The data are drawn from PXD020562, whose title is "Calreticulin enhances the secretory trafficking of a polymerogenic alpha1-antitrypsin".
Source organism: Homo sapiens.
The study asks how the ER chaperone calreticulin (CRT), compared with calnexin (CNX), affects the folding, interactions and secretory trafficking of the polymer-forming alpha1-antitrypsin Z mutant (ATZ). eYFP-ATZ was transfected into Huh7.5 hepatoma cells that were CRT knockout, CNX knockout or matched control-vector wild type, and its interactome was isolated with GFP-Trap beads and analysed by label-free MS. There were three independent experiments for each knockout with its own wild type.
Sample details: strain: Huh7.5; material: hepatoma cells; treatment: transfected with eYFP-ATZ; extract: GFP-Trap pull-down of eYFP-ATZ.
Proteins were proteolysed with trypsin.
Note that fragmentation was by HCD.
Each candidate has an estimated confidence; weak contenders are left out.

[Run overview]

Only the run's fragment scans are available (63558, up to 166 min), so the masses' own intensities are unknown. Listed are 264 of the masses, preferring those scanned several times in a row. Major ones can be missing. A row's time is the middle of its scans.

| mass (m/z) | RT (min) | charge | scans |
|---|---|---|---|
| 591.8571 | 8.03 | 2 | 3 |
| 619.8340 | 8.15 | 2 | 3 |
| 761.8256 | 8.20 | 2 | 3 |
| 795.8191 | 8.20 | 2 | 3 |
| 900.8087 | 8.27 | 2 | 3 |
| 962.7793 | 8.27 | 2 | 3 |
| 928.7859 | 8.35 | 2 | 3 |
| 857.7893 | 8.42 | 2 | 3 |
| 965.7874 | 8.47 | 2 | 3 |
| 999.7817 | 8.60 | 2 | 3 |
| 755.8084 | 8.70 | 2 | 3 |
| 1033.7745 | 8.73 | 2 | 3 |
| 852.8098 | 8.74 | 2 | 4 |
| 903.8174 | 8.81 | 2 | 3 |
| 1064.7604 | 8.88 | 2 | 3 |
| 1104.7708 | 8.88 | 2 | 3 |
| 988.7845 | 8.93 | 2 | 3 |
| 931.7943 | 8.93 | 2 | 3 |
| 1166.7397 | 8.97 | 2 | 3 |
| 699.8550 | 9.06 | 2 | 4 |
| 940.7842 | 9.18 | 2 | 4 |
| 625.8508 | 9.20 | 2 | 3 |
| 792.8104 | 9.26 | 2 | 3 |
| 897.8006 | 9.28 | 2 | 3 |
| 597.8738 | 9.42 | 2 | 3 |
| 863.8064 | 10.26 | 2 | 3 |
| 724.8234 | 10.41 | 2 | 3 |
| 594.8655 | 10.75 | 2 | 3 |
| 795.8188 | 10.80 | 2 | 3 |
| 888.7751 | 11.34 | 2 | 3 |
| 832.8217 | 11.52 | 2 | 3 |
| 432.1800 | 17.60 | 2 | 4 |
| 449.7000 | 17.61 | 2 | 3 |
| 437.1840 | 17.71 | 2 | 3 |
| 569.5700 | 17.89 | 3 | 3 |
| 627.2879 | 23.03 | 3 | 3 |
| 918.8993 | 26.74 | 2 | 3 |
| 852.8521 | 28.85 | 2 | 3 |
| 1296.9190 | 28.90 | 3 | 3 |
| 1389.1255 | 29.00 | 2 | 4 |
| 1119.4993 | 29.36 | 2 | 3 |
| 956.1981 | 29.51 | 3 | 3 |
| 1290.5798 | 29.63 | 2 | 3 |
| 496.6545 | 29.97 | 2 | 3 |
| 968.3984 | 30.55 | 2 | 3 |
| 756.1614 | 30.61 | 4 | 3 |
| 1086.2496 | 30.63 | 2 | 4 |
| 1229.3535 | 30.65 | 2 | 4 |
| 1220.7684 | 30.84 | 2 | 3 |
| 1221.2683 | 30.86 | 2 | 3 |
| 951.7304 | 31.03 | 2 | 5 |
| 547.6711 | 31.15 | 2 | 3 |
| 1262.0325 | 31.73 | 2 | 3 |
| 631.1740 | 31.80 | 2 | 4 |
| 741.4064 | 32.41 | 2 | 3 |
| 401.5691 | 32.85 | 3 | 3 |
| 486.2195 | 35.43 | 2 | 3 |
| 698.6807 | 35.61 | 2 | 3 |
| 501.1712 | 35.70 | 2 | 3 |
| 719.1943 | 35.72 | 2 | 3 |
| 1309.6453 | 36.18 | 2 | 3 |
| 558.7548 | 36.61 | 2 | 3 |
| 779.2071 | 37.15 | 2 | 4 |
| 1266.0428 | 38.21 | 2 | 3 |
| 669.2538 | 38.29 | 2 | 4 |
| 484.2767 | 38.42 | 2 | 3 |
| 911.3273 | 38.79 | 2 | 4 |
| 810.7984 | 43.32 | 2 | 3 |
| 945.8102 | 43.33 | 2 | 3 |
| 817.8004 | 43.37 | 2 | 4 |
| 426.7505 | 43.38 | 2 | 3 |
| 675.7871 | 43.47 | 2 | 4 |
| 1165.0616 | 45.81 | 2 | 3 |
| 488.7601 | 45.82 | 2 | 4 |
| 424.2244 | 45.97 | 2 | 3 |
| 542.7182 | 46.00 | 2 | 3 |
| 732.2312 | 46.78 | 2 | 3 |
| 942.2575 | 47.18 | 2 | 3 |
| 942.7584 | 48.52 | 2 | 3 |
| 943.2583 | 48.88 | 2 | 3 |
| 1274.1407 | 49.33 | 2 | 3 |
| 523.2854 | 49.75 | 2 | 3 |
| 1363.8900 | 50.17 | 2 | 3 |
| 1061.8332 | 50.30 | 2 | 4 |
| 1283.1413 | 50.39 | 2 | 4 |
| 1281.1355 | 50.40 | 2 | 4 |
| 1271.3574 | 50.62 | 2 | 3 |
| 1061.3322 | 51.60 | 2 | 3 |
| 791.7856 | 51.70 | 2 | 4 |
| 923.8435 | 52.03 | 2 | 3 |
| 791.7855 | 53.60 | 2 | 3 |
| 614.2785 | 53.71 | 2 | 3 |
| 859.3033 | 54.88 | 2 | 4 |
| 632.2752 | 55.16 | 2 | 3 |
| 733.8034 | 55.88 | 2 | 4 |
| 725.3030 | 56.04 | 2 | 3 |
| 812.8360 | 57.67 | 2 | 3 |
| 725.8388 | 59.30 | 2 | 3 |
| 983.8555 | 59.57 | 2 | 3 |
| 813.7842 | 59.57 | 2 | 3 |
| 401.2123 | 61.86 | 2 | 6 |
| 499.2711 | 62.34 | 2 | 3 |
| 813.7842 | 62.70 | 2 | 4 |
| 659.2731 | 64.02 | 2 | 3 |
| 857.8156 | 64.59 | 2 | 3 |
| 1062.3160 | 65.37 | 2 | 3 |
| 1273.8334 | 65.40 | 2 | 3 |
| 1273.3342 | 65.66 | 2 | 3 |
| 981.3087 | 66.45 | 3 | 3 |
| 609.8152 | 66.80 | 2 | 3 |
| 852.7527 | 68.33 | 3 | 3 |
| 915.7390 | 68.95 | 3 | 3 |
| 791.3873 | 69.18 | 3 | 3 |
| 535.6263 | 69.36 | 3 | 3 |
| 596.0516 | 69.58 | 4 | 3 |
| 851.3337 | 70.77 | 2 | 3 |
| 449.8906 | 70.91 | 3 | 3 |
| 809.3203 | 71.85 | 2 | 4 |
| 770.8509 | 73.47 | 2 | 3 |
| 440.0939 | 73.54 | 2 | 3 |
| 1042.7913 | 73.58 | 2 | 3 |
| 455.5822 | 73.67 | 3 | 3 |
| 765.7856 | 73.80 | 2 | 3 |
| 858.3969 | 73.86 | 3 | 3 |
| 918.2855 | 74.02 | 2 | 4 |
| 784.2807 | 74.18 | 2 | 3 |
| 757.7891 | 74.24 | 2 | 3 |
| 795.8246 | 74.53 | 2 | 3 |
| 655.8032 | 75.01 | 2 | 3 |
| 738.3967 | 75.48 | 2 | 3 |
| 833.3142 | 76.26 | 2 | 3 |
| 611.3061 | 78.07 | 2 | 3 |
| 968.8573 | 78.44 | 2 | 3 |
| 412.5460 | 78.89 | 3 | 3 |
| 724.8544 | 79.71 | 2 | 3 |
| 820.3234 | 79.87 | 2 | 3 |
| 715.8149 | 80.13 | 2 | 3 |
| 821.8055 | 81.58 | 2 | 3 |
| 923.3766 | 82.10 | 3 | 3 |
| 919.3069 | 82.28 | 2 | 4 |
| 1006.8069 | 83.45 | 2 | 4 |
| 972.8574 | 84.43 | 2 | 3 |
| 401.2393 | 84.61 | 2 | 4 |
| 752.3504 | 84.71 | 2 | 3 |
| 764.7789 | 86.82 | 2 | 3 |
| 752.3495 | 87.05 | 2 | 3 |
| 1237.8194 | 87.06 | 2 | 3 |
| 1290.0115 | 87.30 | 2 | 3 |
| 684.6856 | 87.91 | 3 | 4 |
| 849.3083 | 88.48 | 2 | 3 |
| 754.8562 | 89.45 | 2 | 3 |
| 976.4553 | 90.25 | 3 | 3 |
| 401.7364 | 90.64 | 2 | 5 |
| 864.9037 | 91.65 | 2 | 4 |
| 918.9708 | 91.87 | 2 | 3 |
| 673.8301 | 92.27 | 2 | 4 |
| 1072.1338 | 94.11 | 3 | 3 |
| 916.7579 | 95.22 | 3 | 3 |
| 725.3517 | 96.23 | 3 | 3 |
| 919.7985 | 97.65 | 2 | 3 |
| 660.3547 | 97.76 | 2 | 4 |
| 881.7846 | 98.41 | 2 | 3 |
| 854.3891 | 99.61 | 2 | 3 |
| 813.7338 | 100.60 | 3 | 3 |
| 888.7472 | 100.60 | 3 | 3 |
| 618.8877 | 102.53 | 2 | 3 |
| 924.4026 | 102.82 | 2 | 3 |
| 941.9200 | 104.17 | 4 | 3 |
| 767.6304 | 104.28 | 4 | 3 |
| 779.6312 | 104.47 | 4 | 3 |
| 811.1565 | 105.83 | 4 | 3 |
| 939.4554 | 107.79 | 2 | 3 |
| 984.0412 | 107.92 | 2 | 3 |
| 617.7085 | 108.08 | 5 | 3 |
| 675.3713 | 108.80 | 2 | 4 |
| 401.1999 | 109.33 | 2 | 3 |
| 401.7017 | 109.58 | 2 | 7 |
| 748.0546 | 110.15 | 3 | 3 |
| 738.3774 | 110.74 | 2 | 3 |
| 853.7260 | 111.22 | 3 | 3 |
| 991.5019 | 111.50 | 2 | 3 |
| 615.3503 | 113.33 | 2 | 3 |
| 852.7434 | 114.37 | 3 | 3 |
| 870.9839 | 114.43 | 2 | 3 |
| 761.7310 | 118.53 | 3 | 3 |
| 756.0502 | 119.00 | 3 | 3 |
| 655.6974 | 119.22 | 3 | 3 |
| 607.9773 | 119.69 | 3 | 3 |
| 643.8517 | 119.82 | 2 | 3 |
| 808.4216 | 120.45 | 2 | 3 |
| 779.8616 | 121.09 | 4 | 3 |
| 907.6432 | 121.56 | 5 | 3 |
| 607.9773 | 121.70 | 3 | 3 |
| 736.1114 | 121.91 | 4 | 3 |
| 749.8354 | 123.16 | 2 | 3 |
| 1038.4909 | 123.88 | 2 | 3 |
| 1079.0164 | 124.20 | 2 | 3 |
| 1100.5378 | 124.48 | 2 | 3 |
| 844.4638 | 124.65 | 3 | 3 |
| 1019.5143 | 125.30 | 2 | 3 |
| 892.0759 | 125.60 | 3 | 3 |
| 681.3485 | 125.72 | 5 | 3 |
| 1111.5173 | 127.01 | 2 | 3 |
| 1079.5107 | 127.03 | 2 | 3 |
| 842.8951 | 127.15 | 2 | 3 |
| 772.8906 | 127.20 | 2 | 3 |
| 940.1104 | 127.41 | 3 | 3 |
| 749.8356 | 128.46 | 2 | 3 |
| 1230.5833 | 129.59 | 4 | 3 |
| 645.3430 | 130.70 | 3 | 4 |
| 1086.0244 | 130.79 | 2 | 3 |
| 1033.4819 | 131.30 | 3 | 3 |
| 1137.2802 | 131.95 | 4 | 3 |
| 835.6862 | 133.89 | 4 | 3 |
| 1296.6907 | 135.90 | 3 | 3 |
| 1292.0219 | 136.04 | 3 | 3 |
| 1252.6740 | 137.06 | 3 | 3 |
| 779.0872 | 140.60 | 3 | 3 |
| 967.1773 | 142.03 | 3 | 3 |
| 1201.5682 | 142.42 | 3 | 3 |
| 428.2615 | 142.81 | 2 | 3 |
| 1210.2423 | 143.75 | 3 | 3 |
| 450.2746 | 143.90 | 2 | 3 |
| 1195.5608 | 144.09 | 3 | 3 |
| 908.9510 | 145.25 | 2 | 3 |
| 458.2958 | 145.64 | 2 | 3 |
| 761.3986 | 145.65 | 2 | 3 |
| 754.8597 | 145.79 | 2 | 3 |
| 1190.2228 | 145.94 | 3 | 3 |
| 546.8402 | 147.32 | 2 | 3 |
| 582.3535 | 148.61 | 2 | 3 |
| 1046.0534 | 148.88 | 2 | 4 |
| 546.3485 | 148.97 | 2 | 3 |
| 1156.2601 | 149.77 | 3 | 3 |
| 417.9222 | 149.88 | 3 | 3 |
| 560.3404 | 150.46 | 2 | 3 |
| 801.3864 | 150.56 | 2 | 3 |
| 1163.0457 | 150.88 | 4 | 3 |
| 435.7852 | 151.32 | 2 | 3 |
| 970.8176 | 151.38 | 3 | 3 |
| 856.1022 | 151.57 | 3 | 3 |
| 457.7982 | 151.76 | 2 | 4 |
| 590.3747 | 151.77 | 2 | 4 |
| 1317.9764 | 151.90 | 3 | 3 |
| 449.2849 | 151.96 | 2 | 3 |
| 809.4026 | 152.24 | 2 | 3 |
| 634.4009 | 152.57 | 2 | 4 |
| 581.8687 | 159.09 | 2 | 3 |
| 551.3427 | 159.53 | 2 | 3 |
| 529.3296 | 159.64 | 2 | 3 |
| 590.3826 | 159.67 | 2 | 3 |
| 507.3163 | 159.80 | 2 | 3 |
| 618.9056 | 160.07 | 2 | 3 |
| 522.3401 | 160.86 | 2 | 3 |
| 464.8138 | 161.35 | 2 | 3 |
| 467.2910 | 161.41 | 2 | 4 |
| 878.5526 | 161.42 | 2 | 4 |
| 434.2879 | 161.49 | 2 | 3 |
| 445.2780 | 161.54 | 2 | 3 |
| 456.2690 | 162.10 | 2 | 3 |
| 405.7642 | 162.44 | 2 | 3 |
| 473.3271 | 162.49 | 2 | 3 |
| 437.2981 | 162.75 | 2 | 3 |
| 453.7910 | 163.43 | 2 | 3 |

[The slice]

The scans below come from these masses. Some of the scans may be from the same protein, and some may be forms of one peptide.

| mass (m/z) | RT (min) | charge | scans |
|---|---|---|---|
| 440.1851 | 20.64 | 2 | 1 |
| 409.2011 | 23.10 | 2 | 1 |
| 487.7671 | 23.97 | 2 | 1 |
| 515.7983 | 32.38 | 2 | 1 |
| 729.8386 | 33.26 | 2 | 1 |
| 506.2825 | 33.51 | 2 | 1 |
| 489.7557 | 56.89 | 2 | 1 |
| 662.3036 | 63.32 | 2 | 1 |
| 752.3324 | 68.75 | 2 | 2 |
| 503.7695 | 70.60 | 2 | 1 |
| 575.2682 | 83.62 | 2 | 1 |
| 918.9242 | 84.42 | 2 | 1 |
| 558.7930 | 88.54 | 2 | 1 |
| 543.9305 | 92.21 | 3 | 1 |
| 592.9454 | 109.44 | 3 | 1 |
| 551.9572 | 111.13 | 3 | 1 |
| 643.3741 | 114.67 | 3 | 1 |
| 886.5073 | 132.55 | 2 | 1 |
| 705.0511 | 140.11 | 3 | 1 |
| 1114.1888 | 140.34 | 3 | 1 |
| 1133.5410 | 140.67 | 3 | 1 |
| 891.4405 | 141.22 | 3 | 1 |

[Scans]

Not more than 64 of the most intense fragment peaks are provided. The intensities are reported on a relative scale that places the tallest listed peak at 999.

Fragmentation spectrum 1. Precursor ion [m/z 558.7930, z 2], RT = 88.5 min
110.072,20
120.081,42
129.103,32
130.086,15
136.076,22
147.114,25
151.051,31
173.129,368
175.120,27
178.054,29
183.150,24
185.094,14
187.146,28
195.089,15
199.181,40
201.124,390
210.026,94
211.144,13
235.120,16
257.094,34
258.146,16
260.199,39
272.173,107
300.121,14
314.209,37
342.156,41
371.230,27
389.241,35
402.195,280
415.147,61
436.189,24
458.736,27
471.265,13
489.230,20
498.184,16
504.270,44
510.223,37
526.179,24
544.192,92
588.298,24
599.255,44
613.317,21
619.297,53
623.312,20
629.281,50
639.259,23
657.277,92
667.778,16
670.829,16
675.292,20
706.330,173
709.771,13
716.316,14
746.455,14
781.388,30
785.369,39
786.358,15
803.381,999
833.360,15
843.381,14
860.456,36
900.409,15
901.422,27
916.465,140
First choice: SLLPSDDELK
How sure: very strong
Assigned peaks:
803.381	y7
201.124	b2
173.129	a2
402.195	y7(2+)
706.330	y6
916.465	y8
657.277	internal PSDDEL
544.192	internal PSDDE
415.147	internal PSDD
619.297	y5
504.270	y4
785.369	y7-18
260.199	y2
314.209	b3
389.241	y3
129.103	y1-18
371.230	y3-18
458.736	y8(2+)
147.114	y1
183.150	internal LP-28
613.317	b6
130.086	y1-17
786.358	y7-17
185.094	internal PS
300.121	internal PSD
211.144	internal LP

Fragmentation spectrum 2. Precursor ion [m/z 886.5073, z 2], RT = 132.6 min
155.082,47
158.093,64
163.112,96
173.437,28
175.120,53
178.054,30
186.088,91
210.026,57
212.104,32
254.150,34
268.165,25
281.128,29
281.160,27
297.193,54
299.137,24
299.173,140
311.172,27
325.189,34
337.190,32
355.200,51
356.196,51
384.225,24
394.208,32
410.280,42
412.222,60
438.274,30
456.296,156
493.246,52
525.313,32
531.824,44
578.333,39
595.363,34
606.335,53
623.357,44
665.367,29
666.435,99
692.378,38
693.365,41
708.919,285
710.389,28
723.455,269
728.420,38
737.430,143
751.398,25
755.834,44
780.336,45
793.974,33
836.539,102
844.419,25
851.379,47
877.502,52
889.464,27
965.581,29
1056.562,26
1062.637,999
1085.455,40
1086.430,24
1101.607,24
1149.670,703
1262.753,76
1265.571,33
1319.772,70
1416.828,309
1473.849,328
First choice: NALGPGLSPELGPLPALR
How sure: very strong
Assigned peaks:
1062.637	y10
1149.670	y11
1473.849	y15
1416.828	y14
708.919	y14(2+)
723.455	y7
456.296	y4
737.430	y15(2+)
299.173	b3
836.539	y8
666.435	y6
186.088	b2
1262.753	y12
1319.772	y13
158.093	a2
175.120	y1
606.335	b7-17
877.502	p-18(2+)
493.246	b6-17
356.196	b4
355.200	internal PGLS
155.082	internal GP
623.357	b7
531.824	y10(2+)
693.365	b8-17
692.378	b8-18
728.420	y15-18(2+)
325.189	internal LGPG
595.363	a7
793.974	y16(2+)
212.104	internal GPG
965.581	y9
710.389	b8
281.160	b3-18
268.165	internal LGP

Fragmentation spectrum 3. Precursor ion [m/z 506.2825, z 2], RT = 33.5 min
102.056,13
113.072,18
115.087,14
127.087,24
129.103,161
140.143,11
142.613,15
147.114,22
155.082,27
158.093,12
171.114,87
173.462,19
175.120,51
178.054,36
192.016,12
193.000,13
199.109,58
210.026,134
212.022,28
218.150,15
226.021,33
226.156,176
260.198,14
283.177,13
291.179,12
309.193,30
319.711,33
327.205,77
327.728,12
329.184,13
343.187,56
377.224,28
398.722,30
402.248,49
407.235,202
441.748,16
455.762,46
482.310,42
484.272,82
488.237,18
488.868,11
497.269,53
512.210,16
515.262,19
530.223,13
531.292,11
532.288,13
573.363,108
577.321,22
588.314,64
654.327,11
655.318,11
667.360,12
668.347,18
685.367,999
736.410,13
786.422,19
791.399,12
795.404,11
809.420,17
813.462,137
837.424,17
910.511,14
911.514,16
First choice: TPKPGELGGR
How sure: very strong
Assigned peaks:
685.367	y7
407.235	y8(2+)
226.156	internal PK
813.462	y8
171.114	a2
327.205	b3
588.314	y6
199.109	b2
343.187	y7(2+)
175.120	y1
402.248	y4
455.762	y9(2+)
398.722	y8-17(2+)
309.193	b3-18
155.082	internal PG
127.087	internal PG-28
668.347	y7-17
911.514	y9+i
910.511	y9
102.056	imm(E)
283.177	internal KPG
667.360	y7-18
158.093	y1-17
531.292	y5

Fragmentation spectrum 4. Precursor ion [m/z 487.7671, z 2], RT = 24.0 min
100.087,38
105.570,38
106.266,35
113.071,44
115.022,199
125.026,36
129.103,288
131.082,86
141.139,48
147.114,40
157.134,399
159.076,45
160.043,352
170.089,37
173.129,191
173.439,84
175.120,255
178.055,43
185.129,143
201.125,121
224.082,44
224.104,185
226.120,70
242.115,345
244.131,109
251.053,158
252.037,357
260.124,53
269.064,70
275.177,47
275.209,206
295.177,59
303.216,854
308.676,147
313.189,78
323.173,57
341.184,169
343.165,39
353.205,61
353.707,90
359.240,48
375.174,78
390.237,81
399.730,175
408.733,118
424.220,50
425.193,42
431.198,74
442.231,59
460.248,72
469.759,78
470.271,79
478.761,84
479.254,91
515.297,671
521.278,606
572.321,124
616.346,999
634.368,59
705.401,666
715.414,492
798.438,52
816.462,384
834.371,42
First choice: GTTVTPDKR
How sure: very strong
Assigned peaks:
616.346	y5
303.216	y2
515.297	y4
715.414	y6
816.462	y7
242.115	b3-18
175.120	y1
173.129	internal TV-28
399.730	y7-18(2+)
341.184	b4-18
308.676	y5(2+)
201.125	internal TV
408.733	y7(2+)
244.131	internal DK
479.254	p-17(2+)
131.082	a2
478.761	p-18(2+)
460.248	b5
442.231	b5-18
260.124	b3
159.076	b2

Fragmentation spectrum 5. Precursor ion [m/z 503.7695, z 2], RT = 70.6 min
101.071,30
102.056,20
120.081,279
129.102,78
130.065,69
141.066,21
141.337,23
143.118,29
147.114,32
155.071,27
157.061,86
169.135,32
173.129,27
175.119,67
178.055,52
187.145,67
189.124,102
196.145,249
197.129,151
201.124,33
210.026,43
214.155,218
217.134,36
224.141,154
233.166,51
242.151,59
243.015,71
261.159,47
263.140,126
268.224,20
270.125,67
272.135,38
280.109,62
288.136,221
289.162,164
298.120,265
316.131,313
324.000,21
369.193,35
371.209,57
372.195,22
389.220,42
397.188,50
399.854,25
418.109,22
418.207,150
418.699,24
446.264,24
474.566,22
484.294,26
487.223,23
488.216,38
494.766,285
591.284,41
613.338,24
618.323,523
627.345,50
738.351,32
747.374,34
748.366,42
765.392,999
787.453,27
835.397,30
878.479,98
First choice: QLFLSENR
How sure: very strong
Assigned peaks:
765.392	y6
618.323	y5
494.766	p-18(2+)
120.081	imm(F)
214.155	a2
289.162	y2
224.141	b2-18
418.207	y3
878.479	y7
175.119	y1
242.151	b2
371.209	b3-18
233.166	internal LF-28
261.159	internal LF
748.366	y6-17
389.220	b3
272.135	y2-17
488.216	y4-17
747.374	y6-18
201.124	internal LS
101.071	a1
173.129	internal LS-28
484.294	b4-18
487.223	y4-18
372.195	b3-17
102.056	imm(E)

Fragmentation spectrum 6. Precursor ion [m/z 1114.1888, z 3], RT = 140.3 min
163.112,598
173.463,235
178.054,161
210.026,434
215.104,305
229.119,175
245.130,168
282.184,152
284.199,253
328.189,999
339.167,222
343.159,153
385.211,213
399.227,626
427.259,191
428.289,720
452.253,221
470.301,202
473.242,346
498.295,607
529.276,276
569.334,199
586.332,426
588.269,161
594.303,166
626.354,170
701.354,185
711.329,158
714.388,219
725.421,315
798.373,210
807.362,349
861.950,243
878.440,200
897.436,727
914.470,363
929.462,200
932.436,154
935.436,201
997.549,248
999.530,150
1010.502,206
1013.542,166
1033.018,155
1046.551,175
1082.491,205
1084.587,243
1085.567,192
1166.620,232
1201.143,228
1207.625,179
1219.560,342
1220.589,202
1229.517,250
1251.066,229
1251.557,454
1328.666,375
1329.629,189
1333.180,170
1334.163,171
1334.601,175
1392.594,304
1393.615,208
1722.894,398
First choice: VDIVAINDPFIDLNYM[+15.9949]VYM[+15.9949]FQYDSTHGK
How sure: strong
Assigned peaks:
328.189	b3
399.227	internal DIVA
498.295	b5
807.362	y7
473.242	internal DPFI
725.421	b7
215.104	b2
1392.594	y11
529.276	y5
284.199	internal IVA
1229.517	y10
1084.587	b10
1251.066	y20(2+)
1082.491	y9
470.301	a5
935.436	y8
427.259	b4

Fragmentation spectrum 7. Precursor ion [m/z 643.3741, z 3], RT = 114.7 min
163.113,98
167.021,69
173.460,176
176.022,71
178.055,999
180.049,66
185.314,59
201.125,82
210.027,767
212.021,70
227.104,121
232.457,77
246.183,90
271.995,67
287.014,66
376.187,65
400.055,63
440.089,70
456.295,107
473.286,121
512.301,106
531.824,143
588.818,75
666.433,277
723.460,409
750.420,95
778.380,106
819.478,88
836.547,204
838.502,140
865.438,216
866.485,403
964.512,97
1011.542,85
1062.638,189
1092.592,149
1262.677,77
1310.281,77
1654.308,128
Relative to scan 2, this peptide measures about 156.10 Da heavier. Recurring here: scan 2's y4, y6, y7, y8, y10 and y10(2+). Moved by the same mass: that scan's b4 to 512.301 (b5 here), b8 to 866.485 (b9 here).
First choice: RNALGPGLSPELGPLPALR
How sure: strong
Assigned peaks:
723.460	y7
866.485	b9
666.433	y6
836.547	y8
1062.638	y10
1092.592	b11
531.824	y10(2+)
838.502	a9
456.295	y4
512.301	b5
1262.677	b13

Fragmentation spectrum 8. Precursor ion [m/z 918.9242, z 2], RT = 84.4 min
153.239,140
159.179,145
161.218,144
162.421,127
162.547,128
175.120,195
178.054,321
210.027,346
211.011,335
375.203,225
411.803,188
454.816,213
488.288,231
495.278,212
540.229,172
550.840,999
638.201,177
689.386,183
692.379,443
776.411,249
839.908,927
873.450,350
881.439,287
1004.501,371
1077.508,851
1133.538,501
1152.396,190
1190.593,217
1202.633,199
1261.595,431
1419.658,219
First choice: ATASSSAQEMEQQLAER
How sure: very strong
Assigned peaks:
1133.538	y9
1261.595	y10
1004.501	y8
873.450	y7
488.288	y4
375.203	y3
1419.658	y12
175.120	y1

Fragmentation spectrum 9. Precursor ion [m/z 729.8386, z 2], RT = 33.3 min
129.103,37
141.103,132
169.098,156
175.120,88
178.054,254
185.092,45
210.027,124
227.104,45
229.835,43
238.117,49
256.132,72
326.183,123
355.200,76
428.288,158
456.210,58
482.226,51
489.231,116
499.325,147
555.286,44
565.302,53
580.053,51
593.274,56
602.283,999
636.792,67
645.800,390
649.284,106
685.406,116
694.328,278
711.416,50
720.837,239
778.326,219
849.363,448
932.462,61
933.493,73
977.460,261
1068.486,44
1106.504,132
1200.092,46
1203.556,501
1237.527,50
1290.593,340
First choice: APSPEKAEEESER
How sure: very strong
Assigned peaks:
602.283	y10(2+)
1203.556	y10
849.363	y7
645.800	y11(2+)
1290.593	y11
694.328	y12(2+)
977.460	y8
720.837	p-18(2+)
778.326	y6
169.098	b2
1106.504	y9
141.103	a2
489.231	y8(2+)
649.284	y5
175.120	y1
355.200	internal PEK
256.132	b3
636.792	y11-18(2+)
593.274	y10-18(2+)
482.226	b5
238.117	b3-18
185.092	internal PS
227.104	internal PE
1068.486	b10

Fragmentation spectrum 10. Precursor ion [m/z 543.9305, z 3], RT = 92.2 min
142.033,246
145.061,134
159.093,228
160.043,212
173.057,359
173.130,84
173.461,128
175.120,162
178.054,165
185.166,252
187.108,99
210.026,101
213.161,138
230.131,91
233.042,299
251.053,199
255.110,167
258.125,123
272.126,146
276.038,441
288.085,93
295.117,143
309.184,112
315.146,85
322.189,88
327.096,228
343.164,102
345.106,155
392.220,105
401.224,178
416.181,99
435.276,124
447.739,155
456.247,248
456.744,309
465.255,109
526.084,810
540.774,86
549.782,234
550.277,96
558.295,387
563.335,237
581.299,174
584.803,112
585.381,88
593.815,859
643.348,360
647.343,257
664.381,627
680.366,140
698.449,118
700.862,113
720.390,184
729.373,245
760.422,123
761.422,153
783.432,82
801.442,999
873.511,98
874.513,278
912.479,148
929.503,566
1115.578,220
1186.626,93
First choice: GDGDVAWQHTQLFR
How sure: very strong
Assigned peaks:
801.442	y6
593.815	y9(2+)
664.381	y5
929.503	y7
558.295	y8(2+)
643.348	y10(2+)
173.057	b2
456.744	y7-17(2+)
456.247	y7-18(2+)
729.373	y12(2+)
563.335	y4
549.782	y8-17(2+)
159.093	imm(W)
327.096	b4-18
1115.578	y8
401.224	y6(2+)
175.120	y1
345.106	b4
912.479	y7-17
272.126	internal GDV
145.061	a2
435.276	y3
258.125	internal AW
700.862	y11(2+)
584.803	y9-18(2+)
465.255	y7(2+)
392.220	y6-18(2+)
343.164	internal GDVA
1186.626	y9
288.085	internal DGD
230.131	internal AW-28
322.189	y2
315.146	internal WQ
783.432	y6-18

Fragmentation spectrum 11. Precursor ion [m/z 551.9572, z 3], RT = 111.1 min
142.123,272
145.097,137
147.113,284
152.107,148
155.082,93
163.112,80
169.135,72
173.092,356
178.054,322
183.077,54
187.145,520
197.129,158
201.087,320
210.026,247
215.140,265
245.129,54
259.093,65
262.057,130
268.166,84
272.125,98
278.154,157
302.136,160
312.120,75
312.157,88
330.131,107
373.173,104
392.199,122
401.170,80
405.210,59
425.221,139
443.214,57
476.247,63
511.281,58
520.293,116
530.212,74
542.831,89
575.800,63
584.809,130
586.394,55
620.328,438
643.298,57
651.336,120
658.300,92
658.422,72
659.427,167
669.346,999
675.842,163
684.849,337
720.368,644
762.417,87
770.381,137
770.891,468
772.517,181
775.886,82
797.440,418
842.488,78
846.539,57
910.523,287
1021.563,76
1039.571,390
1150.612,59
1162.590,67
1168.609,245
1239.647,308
First choice: LTAEAEELKPFFMK
How sure: very strong
Assigned peaks:
669.346	y5
720.368	y12(2+)
187.145	a2
770.891	y13(2+)
620.328	y10(2+)
797.440	y6
1039.571	y8
173.092	internal TA
684.849	y11(2+)
201.087	internal AE
1239.647	y10
910.523	y7
147.113	y1
215.140	b2
1168.609	y9
675.842	y11-18(2+)
302.136	internal TAE
197.129	b2-18
278.154	y2
425.221	y3
145.097	internal TA-28
584.809	y9(2+)
392.199	internal PFF
520.293	y8(2+)
330.131	internal EAE
373.173	internal TAEA
272.125	internal AEA
155.082	internal TA-18
268.166	b3-18
401.170	internal AEAE
1021.563	y8-18
312.120	internal EAE-18
259.093	internal EE
575.800	y9-18(2+)
511.281	y8-18(2+)
443.214	internal AEEL
245.129	internal PF
183.077	internal AE-18

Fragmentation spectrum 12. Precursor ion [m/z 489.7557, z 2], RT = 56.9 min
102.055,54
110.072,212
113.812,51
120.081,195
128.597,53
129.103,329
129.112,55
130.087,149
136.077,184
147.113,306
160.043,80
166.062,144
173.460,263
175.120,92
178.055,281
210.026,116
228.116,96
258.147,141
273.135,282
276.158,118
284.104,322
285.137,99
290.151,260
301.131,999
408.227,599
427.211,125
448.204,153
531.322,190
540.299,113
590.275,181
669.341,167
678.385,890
First choice: YHFAALEK
How sure: very strong
Assigned peaks:
301.131	b2
678.385	y6
408.227	y7(2+)
129.103	y1-18
147.113	y1
273.135	a2
290.151	internal FAA
110.072	imm(H)
120.081	imm(F)
531.322	y5
136.077	imm(Y)
590.275	b5
448.204	b3
130.087	y1-17
258.147	y2-18
427.211	internal HFAA
276.158	y2
285.137	internal HF
102.055	imm(E)

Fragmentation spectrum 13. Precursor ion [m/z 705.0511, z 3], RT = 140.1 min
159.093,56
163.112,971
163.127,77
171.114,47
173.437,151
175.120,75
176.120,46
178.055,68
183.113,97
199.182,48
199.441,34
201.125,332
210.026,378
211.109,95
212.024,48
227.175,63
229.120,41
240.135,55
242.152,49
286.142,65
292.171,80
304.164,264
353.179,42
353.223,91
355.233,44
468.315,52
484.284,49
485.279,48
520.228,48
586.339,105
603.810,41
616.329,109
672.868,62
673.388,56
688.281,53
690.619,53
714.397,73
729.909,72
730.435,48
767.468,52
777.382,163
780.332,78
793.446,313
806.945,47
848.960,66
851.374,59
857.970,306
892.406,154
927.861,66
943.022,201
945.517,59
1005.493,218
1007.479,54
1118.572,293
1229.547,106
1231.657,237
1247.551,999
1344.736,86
First choice: EVGLEGALLILLDKETDER
How sure: very strong
Assigned peaks:
201.125	a2
793.446	y14(2+)
857.970	y15(2+)
1118.572	y9
304.164	y2
1231.657	y10
1005.493	y8
943.022	y17(2+)
777.382	y6
892.406	y7
616.329	y10(2+)
211.109	b2-18
1344.736	y11
175.120	y1
848.960	y15-18(2+)
286.142	b3
227.175	internal LL
672.868	y11(2+)
242.152	internal GAL
199.182	internal LL-28
171.114	internal GL
355.233	internal GALL
229.120	b2

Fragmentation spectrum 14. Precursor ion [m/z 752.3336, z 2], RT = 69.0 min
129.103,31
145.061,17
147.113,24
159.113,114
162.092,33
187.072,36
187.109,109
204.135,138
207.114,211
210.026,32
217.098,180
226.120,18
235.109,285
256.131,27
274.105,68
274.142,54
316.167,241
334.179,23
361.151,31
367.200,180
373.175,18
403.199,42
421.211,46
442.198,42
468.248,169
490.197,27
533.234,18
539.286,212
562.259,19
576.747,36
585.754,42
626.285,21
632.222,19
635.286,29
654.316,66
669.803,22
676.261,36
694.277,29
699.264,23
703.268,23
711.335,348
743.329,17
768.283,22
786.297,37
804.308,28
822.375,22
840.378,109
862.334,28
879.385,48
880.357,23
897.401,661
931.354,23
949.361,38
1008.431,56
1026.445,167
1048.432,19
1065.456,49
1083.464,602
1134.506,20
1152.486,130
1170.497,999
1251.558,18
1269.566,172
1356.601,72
First choice: FSVSGEGEGDATYGK
How sure: very strong
Assigned peaks:
1170.497	y12
897.401	y9
1083.464	y11
711.335	y7
235.109	b2
316.167	b3-18
539.286	y5
207.114	a2
217.098	b2-18
367.200	y3
1269.566	y13
468.248	y4
1026.445	y10
204.135	y2
1152.486	y12-18
187.109	y2-17
840.378	y8
1356.601	y14
274.105	internal SGE
654.316	y6
1008.431	y10-18
274.142	internal SVS
1065.456	y11-18
879.385	y9-18
421.211	b4
585.754	y12(2+)
403.199	b4-18
187.072	internal GE
576.747	y12-18(2+)
129.103	y1-18
635.286	y13(2+)
256.131	internal SVS-18
147.113	y1
334.179	b3
822.375	y8-18
669.803	y14-18(2+)
626.285	y13-18(2+)
533.234	y11-18(2+)
373.175	internal VSGE
1251.558	y13-18
743.329	p-18(2+)
145.061	internal SG

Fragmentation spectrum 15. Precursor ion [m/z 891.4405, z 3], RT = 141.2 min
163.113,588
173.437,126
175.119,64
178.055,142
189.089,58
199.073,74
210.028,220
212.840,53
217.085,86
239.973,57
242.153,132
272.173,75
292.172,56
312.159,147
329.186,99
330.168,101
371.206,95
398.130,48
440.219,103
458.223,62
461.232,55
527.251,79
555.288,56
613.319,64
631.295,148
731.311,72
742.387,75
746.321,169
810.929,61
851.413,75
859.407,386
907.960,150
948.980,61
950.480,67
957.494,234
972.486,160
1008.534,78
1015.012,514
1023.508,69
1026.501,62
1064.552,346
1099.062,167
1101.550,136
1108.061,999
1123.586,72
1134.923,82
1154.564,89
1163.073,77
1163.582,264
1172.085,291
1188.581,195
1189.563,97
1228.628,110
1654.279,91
First choice: ESLQSVDVLREEVSEILDEMSHK
How sure: very strong
Assigned peaks:
1108.061	y19(2+)
1015.012	y17(2+)
859.407	y7
1064.552	y18(2+)
1172.085	y20(2+)
1163.582	y20-17(2+)
957.494	y16(2+)
1188.581	y10
746.321	y6
1099.062	y19-18(2+)
972.486	y8
907.960	y15(2+)
631.295	y5
312.159	b3-18
1101.550	y9
242.153	internal LQ
1228.628	y21(2+)
440.219	b4-18
330.168	b3
329.186	internal SLQ
371.206	y3
217.085	b2
527.251	b5-18
1163.073	y20-18(2+)
851.413	y14(2+)
199.073	b2-18
458.223	b4
948.980	y16-17(2+)
189.089	a2

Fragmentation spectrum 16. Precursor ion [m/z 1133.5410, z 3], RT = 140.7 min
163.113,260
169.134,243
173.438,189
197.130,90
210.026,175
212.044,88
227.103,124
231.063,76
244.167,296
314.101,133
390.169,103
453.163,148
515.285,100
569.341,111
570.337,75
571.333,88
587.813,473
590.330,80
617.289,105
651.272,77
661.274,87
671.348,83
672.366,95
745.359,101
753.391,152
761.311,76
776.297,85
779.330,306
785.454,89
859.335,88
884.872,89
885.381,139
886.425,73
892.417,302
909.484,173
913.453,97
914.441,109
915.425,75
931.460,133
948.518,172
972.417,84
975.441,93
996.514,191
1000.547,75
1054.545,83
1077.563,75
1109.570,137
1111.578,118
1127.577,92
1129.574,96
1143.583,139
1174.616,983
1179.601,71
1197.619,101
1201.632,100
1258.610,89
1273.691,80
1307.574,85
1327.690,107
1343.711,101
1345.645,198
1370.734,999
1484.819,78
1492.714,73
First choice: YSSDPTGALTEDSIDDTFLPVPEYINQSVPK
How sure: strong
Assigned peaks:
1370.734	y12
1174.616	y10
587.813	y10(2+)
779.330	b8
892.417	b9
244.167	y2
169.134	internal PV-28
948.518	y8
453.163	b4
227.103	internal PE
390.169	internal PEY
745.359	internal PEYINQ
672.366	y6
975.441	b10-18
197.130	internal PV
785.454	y7
1273.691	y11
651.272	b6
231.063	internal DD
761.311	b8-18
1077.563	y9

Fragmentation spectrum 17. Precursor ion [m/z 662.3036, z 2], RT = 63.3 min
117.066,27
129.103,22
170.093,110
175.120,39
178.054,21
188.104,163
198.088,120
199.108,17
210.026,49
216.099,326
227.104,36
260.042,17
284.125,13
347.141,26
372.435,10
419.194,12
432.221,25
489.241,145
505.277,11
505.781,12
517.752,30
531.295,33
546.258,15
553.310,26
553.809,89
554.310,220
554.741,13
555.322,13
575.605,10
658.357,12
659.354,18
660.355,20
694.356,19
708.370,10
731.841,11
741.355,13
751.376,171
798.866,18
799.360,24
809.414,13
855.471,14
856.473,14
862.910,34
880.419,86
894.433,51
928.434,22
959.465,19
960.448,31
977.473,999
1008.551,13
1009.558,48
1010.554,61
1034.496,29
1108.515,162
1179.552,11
First choice: [+57.0215]-SAMPEGYVQER
How sure: strong
Assigned peaks:
977.473	y8
216.099	b2
751.376	y6
188.104	a2
1108.515	y9
489.241	y8(2+)
198.088	b2-18
880.419	y7
175.120	y1
227.104	internal PE
531.295	y4
960.448	y8-17
117.066	a1
347.141	b3
432.221	y3
694.356	y5
959.465	y8-18
199.108	internal PE-28
546.258	internal PEGYV
284.125	internal PEG
1179.552	y10

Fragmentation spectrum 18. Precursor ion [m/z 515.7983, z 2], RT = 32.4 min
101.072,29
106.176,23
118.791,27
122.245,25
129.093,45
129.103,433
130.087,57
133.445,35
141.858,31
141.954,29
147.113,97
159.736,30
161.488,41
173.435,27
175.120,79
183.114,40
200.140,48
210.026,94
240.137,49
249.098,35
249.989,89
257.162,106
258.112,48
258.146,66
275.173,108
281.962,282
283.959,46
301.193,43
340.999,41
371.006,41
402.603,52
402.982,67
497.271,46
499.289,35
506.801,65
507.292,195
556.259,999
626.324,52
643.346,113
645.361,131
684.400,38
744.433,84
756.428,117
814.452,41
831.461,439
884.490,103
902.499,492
First choice: KASVEQLQK
How sure: very strong
Assigned peaks:
902.499	y8
831.461	y7
129.103	y1-18
507.292	p-17(2+)
645.361	y5
756.428	b7
643.346	b6
275.173	y2
257.162	y2-18
884.490	b8
147.113	y1
744.433	y6
258.146	b5(2+)
506.801	p-18(2+)
130.087	y1-17
626.324	b6-17
258.112	internal EQ
200.140	b2
497.271	b5-18
183.114	b2-17
499.289	y4-17
101.072	imm(Q)

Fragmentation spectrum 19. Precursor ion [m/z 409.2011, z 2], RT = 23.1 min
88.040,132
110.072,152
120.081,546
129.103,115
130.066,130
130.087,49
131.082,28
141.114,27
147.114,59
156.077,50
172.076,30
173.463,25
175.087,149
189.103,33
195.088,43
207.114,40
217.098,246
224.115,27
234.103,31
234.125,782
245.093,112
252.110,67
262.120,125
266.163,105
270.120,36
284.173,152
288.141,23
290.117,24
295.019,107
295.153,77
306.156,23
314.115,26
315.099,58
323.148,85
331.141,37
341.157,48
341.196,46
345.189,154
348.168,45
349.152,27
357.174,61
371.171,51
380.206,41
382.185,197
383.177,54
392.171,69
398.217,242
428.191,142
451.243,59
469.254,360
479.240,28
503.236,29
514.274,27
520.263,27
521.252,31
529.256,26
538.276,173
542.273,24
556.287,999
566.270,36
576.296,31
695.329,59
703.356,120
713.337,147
First choice: NFSAGGHK
How sure: very strong
Assigned peaks:
556.287	y6
234.125	a2
120.081	imm(F)
469.254	y5
398.217	y4
538.276	y6-18
110.072	imm(H)
284.173	y2
262.120	b2
703.356	y7
129.103	y1-18
245.093	b2-17
266.163	y2-18
323.148	internal AGGH
252.110	internal GGH
147.114	y1
130.087	y1-17
341.196	y3
195.088	internal GH
380.206	y4-18
331.141	b3-18
349.152	b3

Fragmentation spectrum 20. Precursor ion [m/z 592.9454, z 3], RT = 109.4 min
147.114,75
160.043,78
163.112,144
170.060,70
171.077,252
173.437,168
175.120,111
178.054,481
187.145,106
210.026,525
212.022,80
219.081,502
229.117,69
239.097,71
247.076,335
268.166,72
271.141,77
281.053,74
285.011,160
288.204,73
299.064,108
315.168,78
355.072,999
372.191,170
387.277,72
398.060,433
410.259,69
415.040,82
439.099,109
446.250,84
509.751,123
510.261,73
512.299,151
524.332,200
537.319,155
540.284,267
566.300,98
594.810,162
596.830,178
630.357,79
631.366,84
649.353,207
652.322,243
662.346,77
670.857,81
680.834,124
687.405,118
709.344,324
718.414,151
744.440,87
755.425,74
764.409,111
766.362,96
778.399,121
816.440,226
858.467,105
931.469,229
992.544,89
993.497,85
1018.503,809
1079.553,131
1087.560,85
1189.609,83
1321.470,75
First choice: DMLGGN[+0.9840]GISDEYHVIR
How sure: very strong
Assigned peaks:
1018.503	y8
219.081	a2
247.076	b2
709.344	y13(2+)
652.322	y11(2+)
931.469	y7
816.440	y6
524.332	y4
594.810	y10(2+)
680.834	y12(2+)
509.751	y8(2+)
687.405	y5
175.120	y1
566.300	y9(2+)
288.204	y2
387.277	y3

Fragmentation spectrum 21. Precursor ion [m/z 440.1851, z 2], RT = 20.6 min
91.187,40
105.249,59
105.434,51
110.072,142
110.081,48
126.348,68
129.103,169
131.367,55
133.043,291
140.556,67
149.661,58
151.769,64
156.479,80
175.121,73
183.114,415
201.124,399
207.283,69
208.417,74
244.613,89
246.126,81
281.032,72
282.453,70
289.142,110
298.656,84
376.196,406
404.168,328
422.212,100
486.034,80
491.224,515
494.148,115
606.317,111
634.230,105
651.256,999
First choice: EVC[+57.0215]DNSR
How sure: strong
Assigned peaks:
651.256	y5
491.224	y4
376.196	y3
201.124	a2
133.043	imm(C(cam))
634.230	y5-17
175.121	y1

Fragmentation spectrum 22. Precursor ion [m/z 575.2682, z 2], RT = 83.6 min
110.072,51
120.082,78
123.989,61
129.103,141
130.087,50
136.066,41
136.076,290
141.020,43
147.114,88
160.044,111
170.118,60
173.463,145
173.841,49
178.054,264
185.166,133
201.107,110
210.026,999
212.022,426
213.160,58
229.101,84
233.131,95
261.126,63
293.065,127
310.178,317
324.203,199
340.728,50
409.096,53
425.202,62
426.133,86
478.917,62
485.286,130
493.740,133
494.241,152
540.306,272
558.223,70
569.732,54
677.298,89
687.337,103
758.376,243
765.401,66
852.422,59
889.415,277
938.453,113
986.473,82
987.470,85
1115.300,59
First choice: YPMAYVDYK
How sure: very strong
Assigned peaks:
310.178	y2
136.076	imm(Y)
889.415	y7
758.376	y6
494.241	y8(2+)+i
129.103	y1-18
493.740	y8(2+)
687.337	y5
233.131	a2
677.298	internal PMAYVD
147.114	y1
987.470	y8+i
986.473	y8
261.126	b2
425.202	y3
130.087	y1-17

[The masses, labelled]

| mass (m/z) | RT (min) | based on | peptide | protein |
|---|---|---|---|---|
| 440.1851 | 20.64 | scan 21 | EVC[+57.0215]DNSR | STBD1 |
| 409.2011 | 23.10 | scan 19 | NFSAGGHK | VDAC3 |
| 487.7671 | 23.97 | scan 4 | GTTVTPDKR | ADRM1 |
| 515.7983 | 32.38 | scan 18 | KASVEQLQK | NGLY1 |
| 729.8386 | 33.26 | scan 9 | APSPEKAEEESER | ASNS |
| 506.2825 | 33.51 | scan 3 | TPKPGELGGR | NGLY1 |
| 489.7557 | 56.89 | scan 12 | YHFAALEK | CWF19L1 |
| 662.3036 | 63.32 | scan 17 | [+57.0215]-SAMPEGYVQER | GFP |
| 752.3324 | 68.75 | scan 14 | FSVSGEGEGDATYGK | GFP |
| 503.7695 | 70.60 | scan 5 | QLFLSENR | NGLY1 |
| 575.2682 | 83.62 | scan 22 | YPMAYVDYK | TOMM34 |
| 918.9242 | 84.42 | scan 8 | ATASSSAQEMEQQLAER | COPS7B |
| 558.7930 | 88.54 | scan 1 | SLLPSDDELK | NGLY1 |
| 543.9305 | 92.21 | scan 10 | GDGDVAWQHTQLFR | NGLY1 |
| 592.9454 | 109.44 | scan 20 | DMLGGN[+0.9840]GISDEYHVIR | GCDH |
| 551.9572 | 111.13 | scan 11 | LTAEAEELKPFFMK | SOAT1 |
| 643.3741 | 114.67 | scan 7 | RNALGPGLSPELGPLPALR | LRRC47 |
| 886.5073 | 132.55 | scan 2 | NALGPGLSPELGPLPALR | LRRC47 |
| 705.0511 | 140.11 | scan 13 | EVGLEGALLILLDKETDER | HEATR5A |
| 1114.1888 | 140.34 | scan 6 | VDIVAINDPFIDLNYM[+15.9949]VYM[+15.9949]FQYDSTHGK | GAPDH |
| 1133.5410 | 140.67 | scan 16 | YSSDPTGALTEDSIDDTFLPVPEYINQSVPK | EGFR |
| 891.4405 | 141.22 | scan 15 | ESLQSVDVLREEVSEILDEMSHK | GNPAT |

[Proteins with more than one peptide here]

- Scans 1, 3, 5, 10 and 18: 5 peptides of Peptide-N(4)-(N-acetyl-beta-glucosaminyl)asparagine amidase (NGLY1, Q96IV0). These scans cover residues 92-100, 263-272, 422-429, 449-458 and 621-634 of its 654 residues.
- Scans 2 and 7: 2 peptides of Leucine-rich repeat-containing protein 47 (LRRC47, Q8N1G4). These scans cover residues 84-102 of its 583 residues.
- Scans 14 and 17: 2 peptides of Green fluorescent protein (GFP, P42212, Aequorea victoria). These scans cover residues 27-41 and 86-96 of its 238 residues.